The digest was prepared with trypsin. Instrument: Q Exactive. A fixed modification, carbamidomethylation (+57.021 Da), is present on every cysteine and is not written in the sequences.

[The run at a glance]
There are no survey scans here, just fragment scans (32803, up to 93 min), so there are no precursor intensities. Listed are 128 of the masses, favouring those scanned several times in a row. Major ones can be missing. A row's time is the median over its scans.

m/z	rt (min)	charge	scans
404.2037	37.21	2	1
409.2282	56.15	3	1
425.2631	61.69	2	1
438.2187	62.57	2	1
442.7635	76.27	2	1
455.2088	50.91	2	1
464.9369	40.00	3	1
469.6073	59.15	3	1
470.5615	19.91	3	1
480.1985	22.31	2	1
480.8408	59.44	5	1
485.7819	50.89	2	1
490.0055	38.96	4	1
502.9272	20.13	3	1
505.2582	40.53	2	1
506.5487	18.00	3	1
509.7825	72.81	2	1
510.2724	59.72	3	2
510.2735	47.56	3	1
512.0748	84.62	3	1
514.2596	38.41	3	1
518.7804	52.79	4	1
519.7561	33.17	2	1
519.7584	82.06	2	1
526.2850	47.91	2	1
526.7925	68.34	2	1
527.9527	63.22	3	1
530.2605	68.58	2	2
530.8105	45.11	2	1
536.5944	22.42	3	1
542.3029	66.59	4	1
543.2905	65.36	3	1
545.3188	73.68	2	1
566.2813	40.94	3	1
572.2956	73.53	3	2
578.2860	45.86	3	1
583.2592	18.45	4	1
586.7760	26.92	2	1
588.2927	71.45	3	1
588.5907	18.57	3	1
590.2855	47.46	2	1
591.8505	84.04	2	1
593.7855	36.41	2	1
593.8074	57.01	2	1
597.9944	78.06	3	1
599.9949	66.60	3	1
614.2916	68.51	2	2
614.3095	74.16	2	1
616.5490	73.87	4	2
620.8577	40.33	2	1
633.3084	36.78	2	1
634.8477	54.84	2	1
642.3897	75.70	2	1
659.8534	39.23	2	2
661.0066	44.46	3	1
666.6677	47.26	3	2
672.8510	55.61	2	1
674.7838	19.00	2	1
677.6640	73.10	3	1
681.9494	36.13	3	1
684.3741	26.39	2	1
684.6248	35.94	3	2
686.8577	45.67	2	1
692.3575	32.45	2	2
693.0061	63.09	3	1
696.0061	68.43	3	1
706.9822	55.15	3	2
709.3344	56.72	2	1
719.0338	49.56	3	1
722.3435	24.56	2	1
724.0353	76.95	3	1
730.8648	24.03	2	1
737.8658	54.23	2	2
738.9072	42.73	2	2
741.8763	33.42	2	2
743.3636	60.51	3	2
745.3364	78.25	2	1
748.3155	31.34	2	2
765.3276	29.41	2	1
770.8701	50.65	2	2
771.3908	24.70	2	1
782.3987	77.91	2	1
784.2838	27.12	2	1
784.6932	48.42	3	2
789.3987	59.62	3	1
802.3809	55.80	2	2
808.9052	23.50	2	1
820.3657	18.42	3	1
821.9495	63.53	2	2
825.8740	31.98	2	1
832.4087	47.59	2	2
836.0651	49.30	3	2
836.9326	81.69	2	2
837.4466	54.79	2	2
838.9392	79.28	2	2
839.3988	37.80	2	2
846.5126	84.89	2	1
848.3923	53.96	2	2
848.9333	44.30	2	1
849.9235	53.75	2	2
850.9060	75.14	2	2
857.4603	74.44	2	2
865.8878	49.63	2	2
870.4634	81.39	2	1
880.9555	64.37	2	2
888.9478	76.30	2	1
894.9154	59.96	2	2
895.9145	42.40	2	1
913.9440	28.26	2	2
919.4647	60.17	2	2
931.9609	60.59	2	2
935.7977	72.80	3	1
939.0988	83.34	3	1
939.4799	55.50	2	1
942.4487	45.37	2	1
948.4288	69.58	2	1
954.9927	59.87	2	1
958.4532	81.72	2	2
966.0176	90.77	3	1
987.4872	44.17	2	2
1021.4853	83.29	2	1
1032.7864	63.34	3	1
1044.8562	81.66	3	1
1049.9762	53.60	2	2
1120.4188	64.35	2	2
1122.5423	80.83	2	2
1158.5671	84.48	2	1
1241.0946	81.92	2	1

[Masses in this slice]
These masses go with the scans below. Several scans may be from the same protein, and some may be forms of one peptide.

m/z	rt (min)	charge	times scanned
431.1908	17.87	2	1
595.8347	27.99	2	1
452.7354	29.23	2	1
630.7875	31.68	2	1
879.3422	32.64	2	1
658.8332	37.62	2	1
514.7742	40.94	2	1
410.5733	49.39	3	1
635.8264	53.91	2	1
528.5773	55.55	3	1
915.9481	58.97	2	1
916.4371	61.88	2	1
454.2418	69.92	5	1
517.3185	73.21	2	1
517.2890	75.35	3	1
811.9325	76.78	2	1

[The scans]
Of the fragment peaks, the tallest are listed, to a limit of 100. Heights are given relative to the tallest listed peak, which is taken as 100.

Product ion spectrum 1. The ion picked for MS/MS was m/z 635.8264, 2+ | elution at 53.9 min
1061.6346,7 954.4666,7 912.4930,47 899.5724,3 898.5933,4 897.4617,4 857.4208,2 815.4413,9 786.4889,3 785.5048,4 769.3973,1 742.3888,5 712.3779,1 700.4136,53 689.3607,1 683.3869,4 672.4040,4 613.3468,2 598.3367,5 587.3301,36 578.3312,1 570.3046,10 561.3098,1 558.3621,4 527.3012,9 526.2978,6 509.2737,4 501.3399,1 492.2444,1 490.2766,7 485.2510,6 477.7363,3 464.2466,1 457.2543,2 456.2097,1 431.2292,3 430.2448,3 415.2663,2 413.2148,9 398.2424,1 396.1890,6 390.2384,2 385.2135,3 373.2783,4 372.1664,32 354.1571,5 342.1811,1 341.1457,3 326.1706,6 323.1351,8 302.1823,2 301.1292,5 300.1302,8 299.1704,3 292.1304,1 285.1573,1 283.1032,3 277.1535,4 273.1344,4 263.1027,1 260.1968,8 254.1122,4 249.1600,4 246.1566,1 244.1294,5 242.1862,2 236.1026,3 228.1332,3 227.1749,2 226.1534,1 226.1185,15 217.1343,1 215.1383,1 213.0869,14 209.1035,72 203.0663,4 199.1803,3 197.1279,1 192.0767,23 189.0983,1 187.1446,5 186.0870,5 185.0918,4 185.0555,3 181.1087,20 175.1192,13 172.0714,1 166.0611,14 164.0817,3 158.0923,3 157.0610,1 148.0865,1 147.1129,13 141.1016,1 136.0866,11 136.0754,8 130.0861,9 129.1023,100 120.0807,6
Ranking:
1. DDKPDLPPFAR (very high)
Peak identities: 700.4136 [y6] | 912.4930 [y8] | 587.3301 [y5] | 175.1192 [y1] | 570.3046 [y5-NH3] | 815.4413 [y7] | 490.2766 [y4] | 326.1706 [int PDL] | 120.0807 [immonium F] | 203.0663 [a2] | 683.3869 [y6-NH3] | 158.0923 [y1-NH3] | 341.1457 [b3-H2O] | 246.1566 [y2] | 342.1811 [int PPF] | 456.2097 [b4]

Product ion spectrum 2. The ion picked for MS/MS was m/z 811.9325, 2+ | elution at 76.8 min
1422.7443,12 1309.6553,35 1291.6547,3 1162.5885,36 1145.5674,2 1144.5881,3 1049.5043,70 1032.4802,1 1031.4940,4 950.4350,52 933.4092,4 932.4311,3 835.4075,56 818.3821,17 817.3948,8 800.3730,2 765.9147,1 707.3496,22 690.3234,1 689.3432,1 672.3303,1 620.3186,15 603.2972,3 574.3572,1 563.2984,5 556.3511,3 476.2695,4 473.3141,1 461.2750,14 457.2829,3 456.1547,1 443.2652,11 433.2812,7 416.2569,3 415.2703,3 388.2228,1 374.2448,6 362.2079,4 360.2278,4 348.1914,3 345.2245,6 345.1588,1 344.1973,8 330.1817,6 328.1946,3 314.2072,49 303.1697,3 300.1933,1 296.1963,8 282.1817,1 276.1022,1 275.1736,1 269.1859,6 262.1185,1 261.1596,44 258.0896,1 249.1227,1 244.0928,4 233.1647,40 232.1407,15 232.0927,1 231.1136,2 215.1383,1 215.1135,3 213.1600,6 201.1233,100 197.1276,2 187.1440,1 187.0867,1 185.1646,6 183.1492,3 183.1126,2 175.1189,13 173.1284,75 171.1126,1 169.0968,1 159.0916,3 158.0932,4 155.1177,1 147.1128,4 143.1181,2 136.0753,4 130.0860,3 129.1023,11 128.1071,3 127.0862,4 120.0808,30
Ranking:
1. TVIFIVDQSGSMLGR (very high)
Peak identities: 201.1233 [b2] | 173.1284 [a2] | 1049.5043 [y10] | 835.4075 [y8] | 950.4350 [y9] | 314.2072 [b3] | 261.1596 [int IF] | 233.1647 [int IF-CO] | 1162.5885 [y11] | 1309.6553 [y12] | 120.0808 [immonium F] | 707.3496 [y7] | 818.3821 [y8-NH3] | 620.3186 [y6] | 232.1407 [y2] | 461.2750 [b4] | 175.1189 [y1] | 1422.7443 [y13] | 443.2652 [b4-H2O] | 817.3948 [y8-H2O] | 296.1963 [b3-H2O] | 433.2812 [a4] | 213.1600 [int VI] | 345.2245 [y3] | 374.2448 [int IFI] | 185.1646 [int VI-CO] | 563.2984 [y5] | 244.0928 [int DQ] | 1031.4940 [y10-H2O] | 933.4092 [y9-NH3] | 476.2695 [y4] | 360.2278 [int VIF] | 158.0932 [y1-NH3] | 328.1946 [y3-NH3] | 556.3511 [b5-H2O] | 1144.5881 [y11-H2O] | 603.2972 [y6-NH3] | 215.1135 [y2-NH3] | 932.4311 [y9-H2O] | 1291.6547 [y12-H2O] | 183.1126 [b2-H2O] | 143.1181 [int LG-CO] | 1145.5674 [y11-NH3] | 1032.4802 [y10-NH3] | 690.3234 [y7-NH3] | 276.1022 [int GSM] | 258.0896 [int GSM-H2O] | 689.3432 [y7-H2O] | 232.0927 [int SGS] | 473.3141 [int VIFI] | 574.3572 [b5] | 171.1126 [int LG]

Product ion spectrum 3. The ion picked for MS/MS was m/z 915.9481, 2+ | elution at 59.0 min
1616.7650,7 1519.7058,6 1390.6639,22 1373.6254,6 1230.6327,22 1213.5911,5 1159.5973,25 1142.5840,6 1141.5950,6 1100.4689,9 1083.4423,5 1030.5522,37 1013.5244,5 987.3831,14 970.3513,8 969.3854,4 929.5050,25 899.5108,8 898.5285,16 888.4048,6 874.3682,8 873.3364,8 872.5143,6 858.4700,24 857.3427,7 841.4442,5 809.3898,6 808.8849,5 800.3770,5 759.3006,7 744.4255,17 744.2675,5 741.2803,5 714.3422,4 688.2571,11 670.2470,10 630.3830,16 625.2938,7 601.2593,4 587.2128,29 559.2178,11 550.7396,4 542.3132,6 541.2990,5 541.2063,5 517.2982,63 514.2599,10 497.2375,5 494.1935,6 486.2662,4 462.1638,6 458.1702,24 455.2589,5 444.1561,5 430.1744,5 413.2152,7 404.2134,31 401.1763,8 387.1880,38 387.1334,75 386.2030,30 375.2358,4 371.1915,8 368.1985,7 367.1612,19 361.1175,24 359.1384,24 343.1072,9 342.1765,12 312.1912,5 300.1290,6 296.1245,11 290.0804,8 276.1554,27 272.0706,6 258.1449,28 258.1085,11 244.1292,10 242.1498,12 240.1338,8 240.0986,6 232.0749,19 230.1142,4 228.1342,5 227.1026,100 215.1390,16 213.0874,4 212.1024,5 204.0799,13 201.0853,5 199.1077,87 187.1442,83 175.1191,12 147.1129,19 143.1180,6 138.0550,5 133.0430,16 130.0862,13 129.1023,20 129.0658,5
Ranking:
1. TLPECAETANNILQEK (very high)
Peak identities: 227.1026 [int PE] | 199.1077 [int PE-CO] | 187.1442 [a2] | 387.1334 [int PEC] | 517.2982 [y4] | 387.1880 [y3-NH3] | 1030.5522 [y9] | 404.2134 [y3] | 386.2030 [y3-H2O] | 587.2128 [int PECAE] | 258.1449 [y2-H2O] | 276.1554 [y2] | 1159.5973 [y10] | 929.5050 [y8] | 458.1702 [int PECA] | 361.1175 [int ECA] | 858.4700 [y7] | 1230.6327 [y11] | 1390.6639 [y12] | 129.1023 [y1-H2O] | 147.1129 [y1] | 232.0749 [int CA] | 744.4255 [y6] | 630.3830 [y5] | 133.0430 [immonium C(cam)] | 215.1390 [b2] | 130.0862 [y1-NH3] | 204.0799 [int CA-CO] | 242.1498 [int LQ] | 342.1765 [int NNI] | 688.2571 [int PECAET] | 258.1085 [int QE] | 343.1072 [int ECA-H2O] | 290.0804 [int EC] | 401.1763 [int TANN] | 371.1915 [int LQE] | 1616.7650 [y14] | 413.2152 [int ANNI] | 809.3898 [y14++ isotope] | 1519.7058 [y13] | 272.0706 [int EC-H2O] | 240.0986 [int QE-H2O] | 462.1638 [int CAET] | 1141.5950 [y10-H2O] | 1373.6254 [y12-NH3] | 300.1290 [int ANN] | 312.1912 [b3] | 228.1342 [int NI] | 800.3770 [y14-NH3++] | 841.4442 [y7-NH3] | 201.0853 [int AE] | 808.8849 [y14++] | 1013.5244 [y9-NH3] | 455.2589 [int NNIL] | 601.2593 [b5] | 230.1142 [int QE-CO]

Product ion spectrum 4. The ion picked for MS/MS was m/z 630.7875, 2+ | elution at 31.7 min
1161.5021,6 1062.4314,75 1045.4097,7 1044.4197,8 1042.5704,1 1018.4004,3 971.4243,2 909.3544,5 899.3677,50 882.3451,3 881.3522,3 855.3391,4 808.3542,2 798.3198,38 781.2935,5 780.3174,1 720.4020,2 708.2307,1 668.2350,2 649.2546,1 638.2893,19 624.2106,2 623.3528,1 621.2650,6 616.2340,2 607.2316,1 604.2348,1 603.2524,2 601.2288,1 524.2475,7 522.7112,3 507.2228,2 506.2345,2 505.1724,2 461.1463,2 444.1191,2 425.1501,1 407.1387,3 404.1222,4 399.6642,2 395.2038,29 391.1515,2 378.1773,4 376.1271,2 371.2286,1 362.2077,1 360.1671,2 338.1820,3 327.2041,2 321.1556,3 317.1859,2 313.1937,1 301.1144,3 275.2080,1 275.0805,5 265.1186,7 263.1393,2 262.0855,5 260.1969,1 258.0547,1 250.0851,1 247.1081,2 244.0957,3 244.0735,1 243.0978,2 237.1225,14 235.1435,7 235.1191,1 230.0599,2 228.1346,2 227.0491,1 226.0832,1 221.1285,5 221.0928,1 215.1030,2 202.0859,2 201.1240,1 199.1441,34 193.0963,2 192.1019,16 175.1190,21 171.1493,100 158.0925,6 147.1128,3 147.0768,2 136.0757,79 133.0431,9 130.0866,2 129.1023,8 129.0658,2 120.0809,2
Ranking:
1. VVYTCNEGYR (very high)
Peak identities: 171.1493 [a2] | 136.0757 [immonium Y] | 1062.4314 [y8] | 899.3677 [y7] | 798.3198 [y6] | 199.1441 [b2] | 395.2038 [y3] | 175.1190 [y1] | 638.2893 [y5] | 237.1225 [int YT-CO] | 133.0431 [immonium C(cam)] | 1044.4197 [y8-H2O] | 524.2475 [y4] | 1045.4097 [y8-NH3] | 265.1186 [int YT] | 235.1435 [int VY-CO] | 621.2650 [y5-NH3] | 158.0925 [y1-NH3] | 1161.5021 [y9] | 781.2935 [y6-NH3] | 262.0855 [int TC] | 275.0805 [int CN] | 404.1222 [int CNE] | 378.1773 [y3-NH3] | 522.7112 [y8-H2O++] | 338.1820 [y2] | 321.1556 [y2-NH3] | 882.3451 [y7-NH3] | 407.1387 [int YTC-H2O] | 301.1144 [int NEG] | 881.3522 [y7-H2O] | 506.2345 [y4-H2O] | 193.0963 [int GY-CO] | 376.1271 [int TCN] | 461.1463 [int CNEG] | 247.1081 [int YT-H2O] | 399.6642 [y6++] | 507.2228 [y4-NH3] | 263.1393 [int VY] | 505.1724 [int TCNE] | 391.1515 [y6-NH3++] | 221.0928 [int GY] | 362.2077 [b3] | 244.0735 [int TC-H2O] | 425.1501 [int YTC]

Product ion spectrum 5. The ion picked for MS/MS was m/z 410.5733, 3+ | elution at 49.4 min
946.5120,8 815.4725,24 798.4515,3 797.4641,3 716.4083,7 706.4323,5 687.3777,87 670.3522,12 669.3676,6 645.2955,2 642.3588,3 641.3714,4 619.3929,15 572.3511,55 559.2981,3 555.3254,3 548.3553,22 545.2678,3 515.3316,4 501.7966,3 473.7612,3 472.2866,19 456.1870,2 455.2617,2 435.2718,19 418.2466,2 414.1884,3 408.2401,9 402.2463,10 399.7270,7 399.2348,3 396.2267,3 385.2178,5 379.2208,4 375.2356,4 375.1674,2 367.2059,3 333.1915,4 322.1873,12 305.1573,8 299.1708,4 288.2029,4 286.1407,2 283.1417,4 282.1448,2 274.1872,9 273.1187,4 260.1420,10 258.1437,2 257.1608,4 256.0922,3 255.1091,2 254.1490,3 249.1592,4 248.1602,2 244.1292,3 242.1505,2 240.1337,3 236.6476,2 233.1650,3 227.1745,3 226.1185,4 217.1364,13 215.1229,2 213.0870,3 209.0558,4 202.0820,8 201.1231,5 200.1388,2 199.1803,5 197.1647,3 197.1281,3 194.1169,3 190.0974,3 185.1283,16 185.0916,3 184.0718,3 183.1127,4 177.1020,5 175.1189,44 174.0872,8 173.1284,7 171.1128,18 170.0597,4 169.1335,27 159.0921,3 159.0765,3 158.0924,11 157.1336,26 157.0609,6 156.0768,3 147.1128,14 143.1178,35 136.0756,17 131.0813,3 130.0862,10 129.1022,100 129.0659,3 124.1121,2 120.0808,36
Ranking:
1. VALMKN[Deamidated]GLQVR (very high)
Peak identities: 687.3777 [y6] | 572.3511 [y5] | 175.1189 [y1] | 143.1178 [a2] | 815.4725 [y7] | 171.1128 [b2] | 670.3522 [y6-NH3] | 158.0924 [y1-NH3] | 402.2463 [y3] | 274.1872 [y2] | 408.2401 [y7++] | 946.5120 [y8] | 399.7270 [y7-NH3++] | 385.2178 [y3-NH3] | 257.1608 [y2-NH3] | 299.1708 [int GLQ] | 515.3316 [y4] | 798.4515 [y7-NH3] | 473.7612 [y8++] | 555.3254 [y5-NH3] | 286.1407 [int N[Deamidated]GL] | 375.1674 [int MKN[Deamidated]]

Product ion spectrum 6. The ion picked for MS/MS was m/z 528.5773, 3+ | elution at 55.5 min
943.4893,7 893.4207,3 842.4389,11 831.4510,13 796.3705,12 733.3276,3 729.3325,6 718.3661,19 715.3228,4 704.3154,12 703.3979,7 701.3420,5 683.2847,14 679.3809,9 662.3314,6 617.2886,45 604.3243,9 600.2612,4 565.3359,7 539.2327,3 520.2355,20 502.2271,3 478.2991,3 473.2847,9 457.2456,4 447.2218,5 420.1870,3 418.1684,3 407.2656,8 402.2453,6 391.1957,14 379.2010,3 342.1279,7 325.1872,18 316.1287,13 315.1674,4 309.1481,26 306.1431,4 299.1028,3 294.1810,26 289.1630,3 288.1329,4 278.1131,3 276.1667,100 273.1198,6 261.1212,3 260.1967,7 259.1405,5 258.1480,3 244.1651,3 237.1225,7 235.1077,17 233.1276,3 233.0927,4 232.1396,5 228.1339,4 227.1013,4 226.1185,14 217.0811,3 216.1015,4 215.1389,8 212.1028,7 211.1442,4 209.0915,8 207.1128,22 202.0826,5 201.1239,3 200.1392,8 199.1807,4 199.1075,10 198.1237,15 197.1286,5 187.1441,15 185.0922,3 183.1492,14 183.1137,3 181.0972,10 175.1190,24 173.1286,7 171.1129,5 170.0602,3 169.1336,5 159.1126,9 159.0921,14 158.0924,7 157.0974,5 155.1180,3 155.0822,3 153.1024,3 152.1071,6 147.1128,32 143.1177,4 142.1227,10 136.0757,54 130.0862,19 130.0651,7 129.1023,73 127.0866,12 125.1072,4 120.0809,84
Ranking:
1. AKWEMSFSPEDTR (very high)
Peak identities: 276.1667 [y2] | 120.0809 [immonium F] | 617.2886 [y5] | 309.1481 [y5++] | 175.1190 [y1] | 520.2355 [y4] | 391.1957 [y3] | 159.0921 [immonium W] | 704.3154 [y6] | 200.1392 [b2] | 342.1279 [int PED] | 158.0924 [y1-NH3] | 259.1405 [y2-NH3] | 715.3228 [b6-H2O] | 600.2612 [y5-NH3] | 502.2271 [y4-H2O] | 733.3276 [b6] | 183.1137 [b2-NH3]

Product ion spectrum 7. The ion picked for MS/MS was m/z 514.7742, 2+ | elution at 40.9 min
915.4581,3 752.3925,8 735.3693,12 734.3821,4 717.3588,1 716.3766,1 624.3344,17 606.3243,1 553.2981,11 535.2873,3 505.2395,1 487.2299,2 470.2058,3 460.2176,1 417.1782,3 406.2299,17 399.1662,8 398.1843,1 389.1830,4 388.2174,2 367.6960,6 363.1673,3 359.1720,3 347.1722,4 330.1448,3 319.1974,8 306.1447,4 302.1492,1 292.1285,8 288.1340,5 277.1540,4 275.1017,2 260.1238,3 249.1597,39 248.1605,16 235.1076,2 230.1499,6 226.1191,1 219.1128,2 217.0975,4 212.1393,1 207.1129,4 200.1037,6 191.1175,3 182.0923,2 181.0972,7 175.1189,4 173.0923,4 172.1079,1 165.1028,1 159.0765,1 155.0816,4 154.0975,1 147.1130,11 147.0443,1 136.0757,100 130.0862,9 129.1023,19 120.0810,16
Ranking:
1. LYQAFSATK (very high)
Peak identities: 136.0757 [immonium Y] | 249.1597 [a2] | 129.1023 [y1-H2O] | 406.2299 [y4] | 624.3344 [y6] | 248.1605 [y2] | 120.0810 [immonium F] | 735.3693 [y7-NH3] | 147.1130 [y1] | 553.2981 [y5] | 130.0862 [y1-NH3] | 292.1285 [int YQ] | 319.1974 [y3] | 752.3925 [y7] | 367.6960 [y7-H2O++] | 200.1037 [int QA] | 230.1499 [y2-H2O] | 288.1340 [int AFS-H2O] | 306.1447 [int AFS] | 207.1129 [int FS-CO] | 173.0923 [int AT] | 734.3821 [y7-H2O] | 277.1540 [b2] | 347.1722 [int QAF] | 217.0975 [int FS-H2O] | 155.0816 [int AT-H2O] | 915.4581 [y8] | 260.1238 [int SAT] | 363.1673 [int YQA] | 191.1175 [int AF-CO] | 535.2873 [y5-H2O] | 388.2174 [y4-H2O] | 219.1128 [int AF] | 235.1076 [int FS] | 172.1079 [int QA-CO] | 159.0765 [int SA] | 606.3243 [y6-H2O]

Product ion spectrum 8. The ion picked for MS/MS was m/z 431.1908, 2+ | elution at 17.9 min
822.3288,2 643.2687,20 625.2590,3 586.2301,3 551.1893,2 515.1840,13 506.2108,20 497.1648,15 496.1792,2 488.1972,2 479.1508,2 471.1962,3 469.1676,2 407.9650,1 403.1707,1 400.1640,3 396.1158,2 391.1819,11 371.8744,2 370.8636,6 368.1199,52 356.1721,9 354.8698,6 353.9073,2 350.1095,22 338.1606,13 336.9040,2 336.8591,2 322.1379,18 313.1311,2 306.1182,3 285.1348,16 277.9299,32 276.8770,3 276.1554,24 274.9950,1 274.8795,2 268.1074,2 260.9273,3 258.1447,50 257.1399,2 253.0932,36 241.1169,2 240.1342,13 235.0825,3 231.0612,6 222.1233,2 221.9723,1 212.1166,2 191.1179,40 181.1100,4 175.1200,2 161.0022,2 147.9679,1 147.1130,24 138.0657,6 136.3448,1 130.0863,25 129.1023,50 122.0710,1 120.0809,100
Ranking:
1. AFHDDEK (very high)
Peak identities: 120.0809 [immonium F] | 368.1199 [int HDD] | 129.1023 [y1-H2O] | 258.1447 [y2-H2O] | 191.1179 [a2] | 253.0932 [int HD] | 130.0863 [y1-NH3] | 276.1554 [y2] | 147.1130 [y1] | 643.2687 [y5] | 506.2108 [y4] | 322.1379 [y5++] | 285.1348 [int FH] | 497.1648 [int HDDE] | 338.1606 [b3-H2O] | 391.1819 [y3] | 356.1721 [b3] | 231.0612 [int DD] | 400.1640 [int FHD] | 586.2301 [b5] | 471.1962 [b4] | 625.2590 [y5-H2O] | 257.1399 [int FH-CO] | 313.1311 [y5-H2O++] | 488.1972 [y4-H2O]

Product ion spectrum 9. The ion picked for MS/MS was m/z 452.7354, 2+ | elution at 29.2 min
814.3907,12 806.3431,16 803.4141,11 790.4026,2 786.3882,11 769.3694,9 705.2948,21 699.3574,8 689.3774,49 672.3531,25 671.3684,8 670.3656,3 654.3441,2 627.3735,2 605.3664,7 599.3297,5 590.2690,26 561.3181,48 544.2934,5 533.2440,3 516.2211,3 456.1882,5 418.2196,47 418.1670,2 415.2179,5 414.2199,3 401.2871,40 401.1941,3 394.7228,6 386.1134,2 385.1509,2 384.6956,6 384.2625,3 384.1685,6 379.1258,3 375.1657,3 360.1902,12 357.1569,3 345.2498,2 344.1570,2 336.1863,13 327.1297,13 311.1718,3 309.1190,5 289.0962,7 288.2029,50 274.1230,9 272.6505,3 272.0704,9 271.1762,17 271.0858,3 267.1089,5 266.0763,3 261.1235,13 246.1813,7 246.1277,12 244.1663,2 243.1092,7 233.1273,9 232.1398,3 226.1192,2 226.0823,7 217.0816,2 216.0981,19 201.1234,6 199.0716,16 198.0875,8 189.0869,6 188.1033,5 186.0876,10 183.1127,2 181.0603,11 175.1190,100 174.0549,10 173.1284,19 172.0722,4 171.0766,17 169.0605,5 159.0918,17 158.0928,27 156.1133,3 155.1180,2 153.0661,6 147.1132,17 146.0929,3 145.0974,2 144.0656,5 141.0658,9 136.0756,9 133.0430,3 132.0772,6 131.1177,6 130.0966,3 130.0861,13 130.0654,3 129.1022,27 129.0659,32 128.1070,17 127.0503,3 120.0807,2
Ranking:
1. TNQCILR (very high)
Peak identities: 175.1190 [y1] | 288.2029 [y2] | 689.3774 [y5] | 561.3181 [y4] | 401.2871 [y3] | 158.0928 [y1-NH3] | 672.3531 [y5-NH3] | 216.0981 [b2] | 271.1762 [y2-NH3] | 199.0716 [b2-NH3] | 327.1297 [b3-NH3] | 246.1277 [int CI-CO] | 786.3882 [y6-NH3] | 803.4141 [y6] | 274.1230 [int CI] | 198.0875 [b2-H2O] | 289.0962 [int QC] | 243.1092 [int NQ] | 544.2934 [y4-NH3] | 188.1033 [a2] | 133.0430 [immonium C(cam)] | 272.6505 [y4-NH3++] | 384.2625 [y3-NH3] | 516.2211 [int NQCI] | 344.1570 [b3]
Apparently also in the isolation window: VTDGDWGR/2 at m/z 453.21, with 201.1234 [b2] | 232.1398 [y2] | 418.2196 [y3] | 533.2440 [y4] | 590.2690 [y5] | 705.2948 [y6] | 806.3431 [y7]

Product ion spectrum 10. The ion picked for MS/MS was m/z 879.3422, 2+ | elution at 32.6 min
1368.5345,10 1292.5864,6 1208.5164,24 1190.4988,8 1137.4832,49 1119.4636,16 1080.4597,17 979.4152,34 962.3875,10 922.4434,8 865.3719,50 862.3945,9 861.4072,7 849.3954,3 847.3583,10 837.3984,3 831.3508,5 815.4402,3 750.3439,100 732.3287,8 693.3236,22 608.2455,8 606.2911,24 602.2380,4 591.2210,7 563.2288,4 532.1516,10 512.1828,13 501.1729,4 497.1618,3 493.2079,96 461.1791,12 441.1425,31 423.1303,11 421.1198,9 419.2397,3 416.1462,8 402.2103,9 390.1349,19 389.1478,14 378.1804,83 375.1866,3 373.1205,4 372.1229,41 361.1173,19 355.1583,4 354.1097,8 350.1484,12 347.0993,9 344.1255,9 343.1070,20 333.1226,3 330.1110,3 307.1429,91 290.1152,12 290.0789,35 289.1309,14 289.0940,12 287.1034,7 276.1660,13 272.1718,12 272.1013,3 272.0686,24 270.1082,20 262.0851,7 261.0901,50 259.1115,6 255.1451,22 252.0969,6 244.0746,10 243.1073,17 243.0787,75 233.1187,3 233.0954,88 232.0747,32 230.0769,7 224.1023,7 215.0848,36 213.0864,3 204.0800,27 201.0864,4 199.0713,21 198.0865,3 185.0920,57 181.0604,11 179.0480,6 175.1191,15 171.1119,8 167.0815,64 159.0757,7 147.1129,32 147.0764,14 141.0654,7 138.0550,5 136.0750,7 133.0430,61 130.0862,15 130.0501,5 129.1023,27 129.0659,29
Ranking:
1. EMECAGTNDGSIDACK (very high)
Peak identities: 750.3439 [y7] | 493.2079 [y4] | 307.1429 [y2] | 233.0954 [a2] | 378.1804 [y3] | 243.0787 [b2-H2O] | 133.0430 [immonium C(cam)] | 261.0901 [b2] | 865.3719 [y8] | 1137.4832 [y11] | 372.1229 [b3-H2O] | 290.0789 [int EC] | 979.4152 [y9] | 147.1129 [y1] | 232.0747 [int CA] | 129.0659 [int AG] | 204.0800 [int CA-CO] | 129.1023 [y1-H2O] | 272.0686 [int EC-H2O] | 1208.5164 [y12] | 606.2911 [y5] | 693.3236 [y6] | 343.1070 [int ECA-H2O] | 361.1173 [int ECA] | 390.1349 [b3] | 1080.4597 [y10] | 1119.4636 [y11-H2O] | 130.0862 [y1-NH3] | 289.1309 [y2-H2O] | 289.0940 [int CAG] | 290.1152 [y2-NH3] | 962.3875 [y9-NH3] | 532.1516 [b4-H2O] | 847.3583 [y8-H2O] | 421.1198 [int MEC] | 347.0993 [int DAC] | 1190.4988 [y12-H2O] | 732.3287 [y7-H2O] | 141.0654 [int GT-H2O] | 230.0769 [int ND] | 262.0851 [int EC-CO] | 159.0757 [int GT]

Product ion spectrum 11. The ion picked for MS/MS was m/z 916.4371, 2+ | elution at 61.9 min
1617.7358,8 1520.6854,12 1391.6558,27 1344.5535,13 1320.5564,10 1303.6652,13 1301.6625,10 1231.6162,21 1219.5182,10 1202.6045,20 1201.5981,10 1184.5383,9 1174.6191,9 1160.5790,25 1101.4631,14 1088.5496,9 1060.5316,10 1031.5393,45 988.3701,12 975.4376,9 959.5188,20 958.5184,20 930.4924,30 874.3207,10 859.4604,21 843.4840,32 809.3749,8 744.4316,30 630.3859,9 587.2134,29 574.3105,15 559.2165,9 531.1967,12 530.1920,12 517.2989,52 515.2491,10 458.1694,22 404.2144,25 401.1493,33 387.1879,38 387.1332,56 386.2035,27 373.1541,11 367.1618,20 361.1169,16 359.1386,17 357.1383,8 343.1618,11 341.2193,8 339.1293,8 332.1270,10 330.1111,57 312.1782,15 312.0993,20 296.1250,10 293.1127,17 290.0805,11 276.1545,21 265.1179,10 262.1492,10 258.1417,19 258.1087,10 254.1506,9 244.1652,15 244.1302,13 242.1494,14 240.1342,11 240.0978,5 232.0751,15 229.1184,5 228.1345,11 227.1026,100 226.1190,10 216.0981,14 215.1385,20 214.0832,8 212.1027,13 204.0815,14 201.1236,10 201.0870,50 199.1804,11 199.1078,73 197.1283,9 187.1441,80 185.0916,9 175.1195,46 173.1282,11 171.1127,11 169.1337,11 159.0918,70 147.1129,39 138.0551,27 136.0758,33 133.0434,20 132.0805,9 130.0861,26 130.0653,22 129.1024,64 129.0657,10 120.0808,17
Against scan 3, this peptide measures about 0.98 Da heavier. Recurring here: scan 3's b2, y1, y2, y3, y4, y5 and y6. Moved by the same mass: that scan's y7 to 859.4604, y8 to 930.4924, y9 to 1031.5393, y10 to 1160.5790, y11 to 1231.6162.
Ranking:
1. TLPECAETAN[Deamidated]NILQEK (high)
2. TLPECAETANN[Deamidated]ILQEK (very low)
Localization is not certain.
Peak identities (best match): 187.1441 [a2] | 129.1024 [y1-H2O] | 387.1332 [int PEC] | 517.2989 [y4] | 1031.5393 [y9] | 147.1129 [y1] | 387.1879 [y3-NH3] | 930.4924 [y8] | 744.4316 [y6] | 587.2134 [int PECAE] | 386.2035 [y3-H2O] | 1391.6558 [y12] | 130.0861 [y1-NH3] | 1160.5790 [y10] | 404.2144 [y3] | 458.1694 [int PECA] | 859.4604 [y7] | 1231.6162 [y11] | 276.1545 [y2] | 133.0434 [immonium C(cam)] | 215.1385 [b2] | 258.1417 [y2-H2O] | 361.1169 [int ECA] | 1520.6854 [y13] | 343.1618 [int N[Deamidated]NI] | 197.1283 [b2-H2O] | 630.3859 [y5] | 809.3749 [y14++] | 1617.7358 [y14] | 341.2193 [int NIL]

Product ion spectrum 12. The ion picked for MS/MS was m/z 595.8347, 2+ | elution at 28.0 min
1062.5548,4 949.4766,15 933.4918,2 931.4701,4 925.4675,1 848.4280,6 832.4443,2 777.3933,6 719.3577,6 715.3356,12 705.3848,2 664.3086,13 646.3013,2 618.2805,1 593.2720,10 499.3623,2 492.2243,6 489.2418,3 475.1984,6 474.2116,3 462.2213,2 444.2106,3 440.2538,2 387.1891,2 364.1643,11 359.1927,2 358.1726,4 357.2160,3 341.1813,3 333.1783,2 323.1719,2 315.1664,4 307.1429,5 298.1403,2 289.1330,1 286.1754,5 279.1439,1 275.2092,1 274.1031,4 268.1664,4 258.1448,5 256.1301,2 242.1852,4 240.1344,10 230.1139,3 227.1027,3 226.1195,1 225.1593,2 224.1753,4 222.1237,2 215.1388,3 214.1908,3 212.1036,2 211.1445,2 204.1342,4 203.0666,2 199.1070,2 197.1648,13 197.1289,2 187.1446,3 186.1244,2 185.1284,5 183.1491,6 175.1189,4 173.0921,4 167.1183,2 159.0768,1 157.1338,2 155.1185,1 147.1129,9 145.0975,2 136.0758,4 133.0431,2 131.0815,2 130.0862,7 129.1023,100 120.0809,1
Ranking:
1. KITAIATQGCK (very high)
Peak identities: 129.1023 [y1-H2O] | 949.4766 [y9] | 664.3086 [y6] | 364.1643 [y3] | 593.2720 [y5] | 147.1129 [y1] | 130.0862 [y1-NH3] | 777.3933 [y7] | 475.1984 [y4-NH3] | 492.2243 [y4] | 848.4280 [y8] | 307.1429 [y2] | 286.1754 [int ITA] | 224.1753 [b2-H2O] | 242.1852 [b2] | 358.1726 [int ATQG] | 931.4701 [y9-H2O] | 1062.5548 [y10] | 268.1664 [int ITA-H2O] | 474.2116 [y4-H2O] | 214.1908 [a2] | 357.2160 [int TAIA] | 225.1593 [b2-NH3] | 133.0431 [immonium C(cam)] | 646.3013 [y6-H2O] | 289.1330 [y2-H2O]

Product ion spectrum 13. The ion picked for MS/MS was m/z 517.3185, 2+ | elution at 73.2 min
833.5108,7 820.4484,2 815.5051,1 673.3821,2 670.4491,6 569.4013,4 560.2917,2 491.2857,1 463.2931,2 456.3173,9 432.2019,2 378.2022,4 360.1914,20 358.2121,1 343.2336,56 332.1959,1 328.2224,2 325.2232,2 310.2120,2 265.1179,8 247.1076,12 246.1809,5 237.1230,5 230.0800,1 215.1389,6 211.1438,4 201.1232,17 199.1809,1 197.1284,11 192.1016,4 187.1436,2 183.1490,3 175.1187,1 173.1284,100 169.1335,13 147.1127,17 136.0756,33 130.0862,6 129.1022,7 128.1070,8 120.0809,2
Ranking:
1. SIYTLLPVK (very high)
Peak identities: 173.1284 [a2] | 343.2336 [y3] | 136.0756 [immonium Y] | 360.1914 [int IYT-H2O] | 147.1127 [y1] | 201.1232 [b2] | 169.1335 [int PV-CO] | 247.1076 [int YT-H2O] | 197.1284 [int PV] | 456.3173 [y4] | 265.1179 [int YT] | 833.5108 [y7] | 129.1022 [y1-H2O] | 670.4491 [y6] | 130.0862 [y1-NH3] | 215.1389 [int TL] | 246.1809 [y2] | 237.1230 [int YT-CO] | 569.4013 [y5] | 378.2022 [int IYT] | 211.1438 [int LP] | 183.1490 [int LP-CO] | 325.2232 [y3-H2O] | 187.1436 [int TL-CO] | 310.2120 [int LPV] | 328.2224 [int TLL] | 815.5051 [y7-H2O] | 491.2857 [int IYTL]

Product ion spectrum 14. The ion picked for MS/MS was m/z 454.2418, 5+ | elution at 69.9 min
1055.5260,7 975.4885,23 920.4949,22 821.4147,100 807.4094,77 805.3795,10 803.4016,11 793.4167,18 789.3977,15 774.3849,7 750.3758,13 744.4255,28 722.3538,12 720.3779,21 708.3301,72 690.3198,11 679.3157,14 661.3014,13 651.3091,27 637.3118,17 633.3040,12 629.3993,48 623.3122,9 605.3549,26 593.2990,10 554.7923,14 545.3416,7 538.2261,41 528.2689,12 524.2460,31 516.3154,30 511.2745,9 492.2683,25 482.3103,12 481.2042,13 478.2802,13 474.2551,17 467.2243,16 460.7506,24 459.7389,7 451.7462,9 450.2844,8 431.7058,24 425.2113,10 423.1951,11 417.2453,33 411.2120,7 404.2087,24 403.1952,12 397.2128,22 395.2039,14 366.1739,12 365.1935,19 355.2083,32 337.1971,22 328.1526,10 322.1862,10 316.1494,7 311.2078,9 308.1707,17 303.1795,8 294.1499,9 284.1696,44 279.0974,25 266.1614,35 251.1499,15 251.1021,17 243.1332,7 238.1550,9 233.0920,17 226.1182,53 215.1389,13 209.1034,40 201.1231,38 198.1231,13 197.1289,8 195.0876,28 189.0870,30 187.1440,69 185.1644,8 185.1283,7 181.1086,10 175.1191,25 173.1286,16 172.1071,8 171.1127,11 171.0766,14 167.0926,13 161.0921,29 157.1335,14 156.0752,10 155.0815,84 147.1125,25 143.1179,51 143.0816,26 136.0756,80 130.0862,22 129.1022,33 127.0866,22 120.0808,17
Ranking:
1. AVGHLDDLPGALSTLSDLHAHK (very high)
Peak identities: 821.4147 [b8] | 807.4094 [y7] | 708.3301 [b7] | 226.1182 [int PGA] | 143.1179 [a2] | 284.1696 [y2] | 266.1614 [y2-H2O] | 129.1022 [y1-H2O] | 355.2083 [y3] | 605.3549 [y5] | 147.1125 [y1] | 492.2683 [y4] | 460.7506 [y8++] | 404.2087 [y7++] | 975.4885 [b10] | 337.1971 [y3-H2O] | 130.0862 [y1-NH3] | 920.4949 [y8] | 720.3779 [y6] | 365.1935 [b4] | 793.4167 [a8] | 308.1707 [int GHL] | 474.2551 [y4-H2O] | 789.3977 [y7-H2O] | 395.2039 [y7-H2O++] | 554.7923 [y10++] | 481.2042 [int HLDD] | 478.2802 [b5] | 366.1739 [int HLD] | 423.1951 [int GHLD] | 690.3198 [b7-H2O] | 171.1127 [b2] | 803.4016 [b8-H2O] | 322.1862 [int LHA] | 593.2990 [b6] | 451.7462 [y8-H2O++] | 511.2745 [y9++] | 450.2844 [a5] | 303.1795 [y5++] | 316.1494 [int LSD] | 411.2120 [b8++] | 459.7389 [b9++]

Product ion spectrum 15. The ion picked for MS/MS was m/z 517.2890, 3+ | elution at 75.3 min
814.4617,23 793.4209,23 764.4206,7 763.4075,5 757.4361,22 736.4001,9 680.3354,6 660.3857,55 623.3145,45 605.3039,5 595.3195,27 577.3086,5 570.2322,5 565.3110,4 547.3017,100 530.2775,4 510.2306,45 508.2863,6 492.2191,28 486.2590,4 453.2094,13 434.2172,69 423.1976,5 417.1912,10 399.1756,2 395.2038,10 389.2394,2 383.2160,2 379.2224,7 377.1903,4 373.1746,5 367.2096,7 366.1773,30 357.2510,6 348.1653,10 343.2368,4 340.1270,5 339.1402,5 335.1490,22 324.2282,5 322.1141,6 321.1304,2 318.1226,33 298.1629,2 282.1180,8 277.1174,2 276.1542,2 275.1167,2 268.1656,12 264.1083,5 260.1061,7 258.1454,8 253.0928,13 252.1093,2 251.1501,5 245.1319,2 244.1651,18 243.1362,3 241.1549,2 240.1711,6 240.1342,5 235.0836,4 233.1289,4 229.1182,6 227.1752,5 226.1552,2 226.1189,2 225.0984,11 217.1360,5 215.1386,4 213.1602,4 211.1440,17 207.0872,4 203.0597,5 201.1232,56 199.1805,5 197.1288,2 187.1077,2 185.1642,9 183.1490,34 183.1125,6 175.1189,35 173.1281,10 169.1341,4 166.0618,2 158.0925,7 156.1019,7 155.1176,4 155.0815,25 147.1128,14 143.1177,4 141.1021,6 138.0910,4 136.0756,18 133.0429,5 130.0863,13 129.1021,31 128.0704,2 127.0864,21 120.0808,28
Ranking:
1. DIHSGLIGPLLVCR (very high)
Peak identities: 547.3017 [y4] | 434.2172 [y3] | 201.1232 [a2] | 660.3857 [y5] | 510.2306 [b5] | 623.3145 [b6] | 175.1189 [y1] | 183.1490 [int PL-CO] | 318.1226 [y2-NH3] | 366.1773 [b3] | 492.2191 [b5-H2O] | 595.3195 [a6] | 155.0815 [int GP] | 793.4209 [b8] | 814.4617 [y7] | 335.1490 [y2] | 757.4361 [y6] | 127.0864 [int GP-CO] | 211.1440 [int PL] | 453.2094 [b4] | 268.1656 [int IGP] | 225.0984 [int HS] | 348.1653 [b3-H2O] | 395.2038 [int IHSG] | 417.1912 [y3-NH3] | 185.1642 [int LV-CO] | 736.4001 [b7] | 258.1454 [int SGL] | 282.1180 [int HSG] | 379.2224 [y6++] | 260.1061 [int VC] | 158.0925 [y1-NH3] | 229.1182 [b2] | 199.1805 [int LI-CO] | 133.0429 [immonium C(cam)] | 605.3039 [b6-H2O] | 227.1752 [int LI] | 264.1083 [int HSG-H2O] | 251.1501 [int IH] | 240.1342 [int SGL-H2O] | 324.2282 [int PLL] | 207.0872 [int HS-H2O] | 530.2775 [y4-NH3] | 213.1602 [int LV]

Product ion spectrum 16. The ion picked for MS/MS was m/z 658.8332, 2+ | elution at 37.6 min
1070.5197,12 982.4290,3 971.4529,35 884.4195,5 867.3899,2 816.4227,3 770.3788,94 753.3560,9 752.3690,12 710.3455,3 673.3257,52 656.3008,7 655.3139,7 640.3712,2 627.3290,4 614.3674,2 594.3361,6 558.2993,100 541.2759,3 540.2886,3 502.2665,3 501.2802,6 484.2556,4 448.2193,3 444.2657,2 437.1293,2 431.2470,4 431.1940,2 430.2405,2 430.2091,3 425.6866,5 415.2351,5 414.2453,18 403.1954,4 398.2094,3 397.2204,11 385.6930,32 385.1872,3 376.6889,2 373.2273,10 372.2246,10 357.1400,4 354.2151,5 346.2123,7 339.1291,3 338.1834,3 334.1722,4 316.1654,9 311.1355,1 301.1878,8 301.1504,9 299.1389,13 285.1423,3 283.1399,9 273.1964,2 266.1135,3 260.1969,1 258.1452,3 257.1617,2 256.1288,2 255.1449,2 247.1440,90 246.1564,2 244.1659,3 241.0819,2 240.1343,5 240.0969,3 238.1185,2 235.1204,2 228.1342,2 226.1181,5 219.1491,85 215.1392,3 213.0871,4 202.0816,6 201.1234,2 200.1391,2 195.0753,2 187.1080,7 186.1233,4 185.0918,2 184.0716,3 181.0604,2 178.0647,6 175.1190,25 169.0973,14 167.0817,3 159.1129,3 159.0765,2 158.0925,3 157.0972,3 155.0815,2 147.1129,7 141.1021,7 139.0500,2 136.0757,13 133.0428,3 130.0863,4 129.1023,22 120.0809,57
Ranking:
1. VFVSNPDGSPAAR (very high)
Peak identities: 558.2993 [y6] | 770.3788 [y8] | 247.1440 [b2] | 219.1491 [a2] | 120.0809 [immonium F] | 673.3257 [y7] | 971.4529 [y10] | 385.6930 [y8++] | 175.1190 [y1] | 414.2453 [y4] | 169.0973 [int PA] | 1070.5197 [y11] | 752.3690 [y8-H2O] | 397.2204 [y4-NH3] | 753.3560 [y8-NH3] | 283.1399 [int VSN-H2O] | 301.1504 [int VSN] | 655.3139 [y7-H2O] | 656.3008 [y7-NH3] | 346.2123 [b3] | 187.1080 [int VS] | 141.1021 [int PA-CO] | 202.0816 [int SN] | 501.2802 [y5] | 415.2351 [b4-H2O] | 884.4195 [y9] | 240.1343 [int PAA] | 357.1400 [int PDGS] | 213.0871 [int PD] | 484.2556 [y5-NH3] | 157.0972 [int SP-CO] | 541.2759 [y6-NH3] | 540.2886 [y6-H2O] | 167.0817 [int SP-H2O] | 448.2193 [int FVSN] | 158.0925 [y1-NH3] | 184.0716 [int SN-H2O] | 159.1129 [int VS-CO] | 256.1288 [int SPA] | 238.1185 [int SPA-H2O] | 376.6889 [y8-H2O++] | 185.0918 [int SP] | 246.1564 [y2] | 867.3899 [y9-NH3]

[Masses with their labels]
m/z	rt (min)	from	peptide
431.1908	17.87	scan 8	AFHDDEK
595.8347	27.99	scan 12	KITAIATQGCK
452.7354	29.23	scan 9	TNQCILR
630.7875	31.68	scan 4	VVYTCNEGYR
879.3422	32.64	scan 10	EMECAGTNDGSIDACK
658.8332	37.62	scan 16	VFVSNPDGSPAAR
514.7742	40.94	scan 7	LYQAFSATK
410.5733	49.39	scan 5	VALMKN[Deamidated]GLQVR
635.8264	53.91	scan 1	DDKPDLPPFAR
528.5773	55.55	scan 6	AKWEMSFSPEDTR
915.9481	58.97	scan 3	TLPECAETANNILQEK
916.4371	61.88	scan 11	TLPECAETAN[Deamidated]NILQEK (site uncertain)
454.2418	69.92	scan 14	AVGHLDDLPGALSTLSDLHAHK
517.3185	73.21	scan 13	SIYTLLPVK
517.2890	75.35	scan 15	DIHSGLIGPLLVCR
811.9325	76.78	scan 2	TVIFIVDQSGSMLGR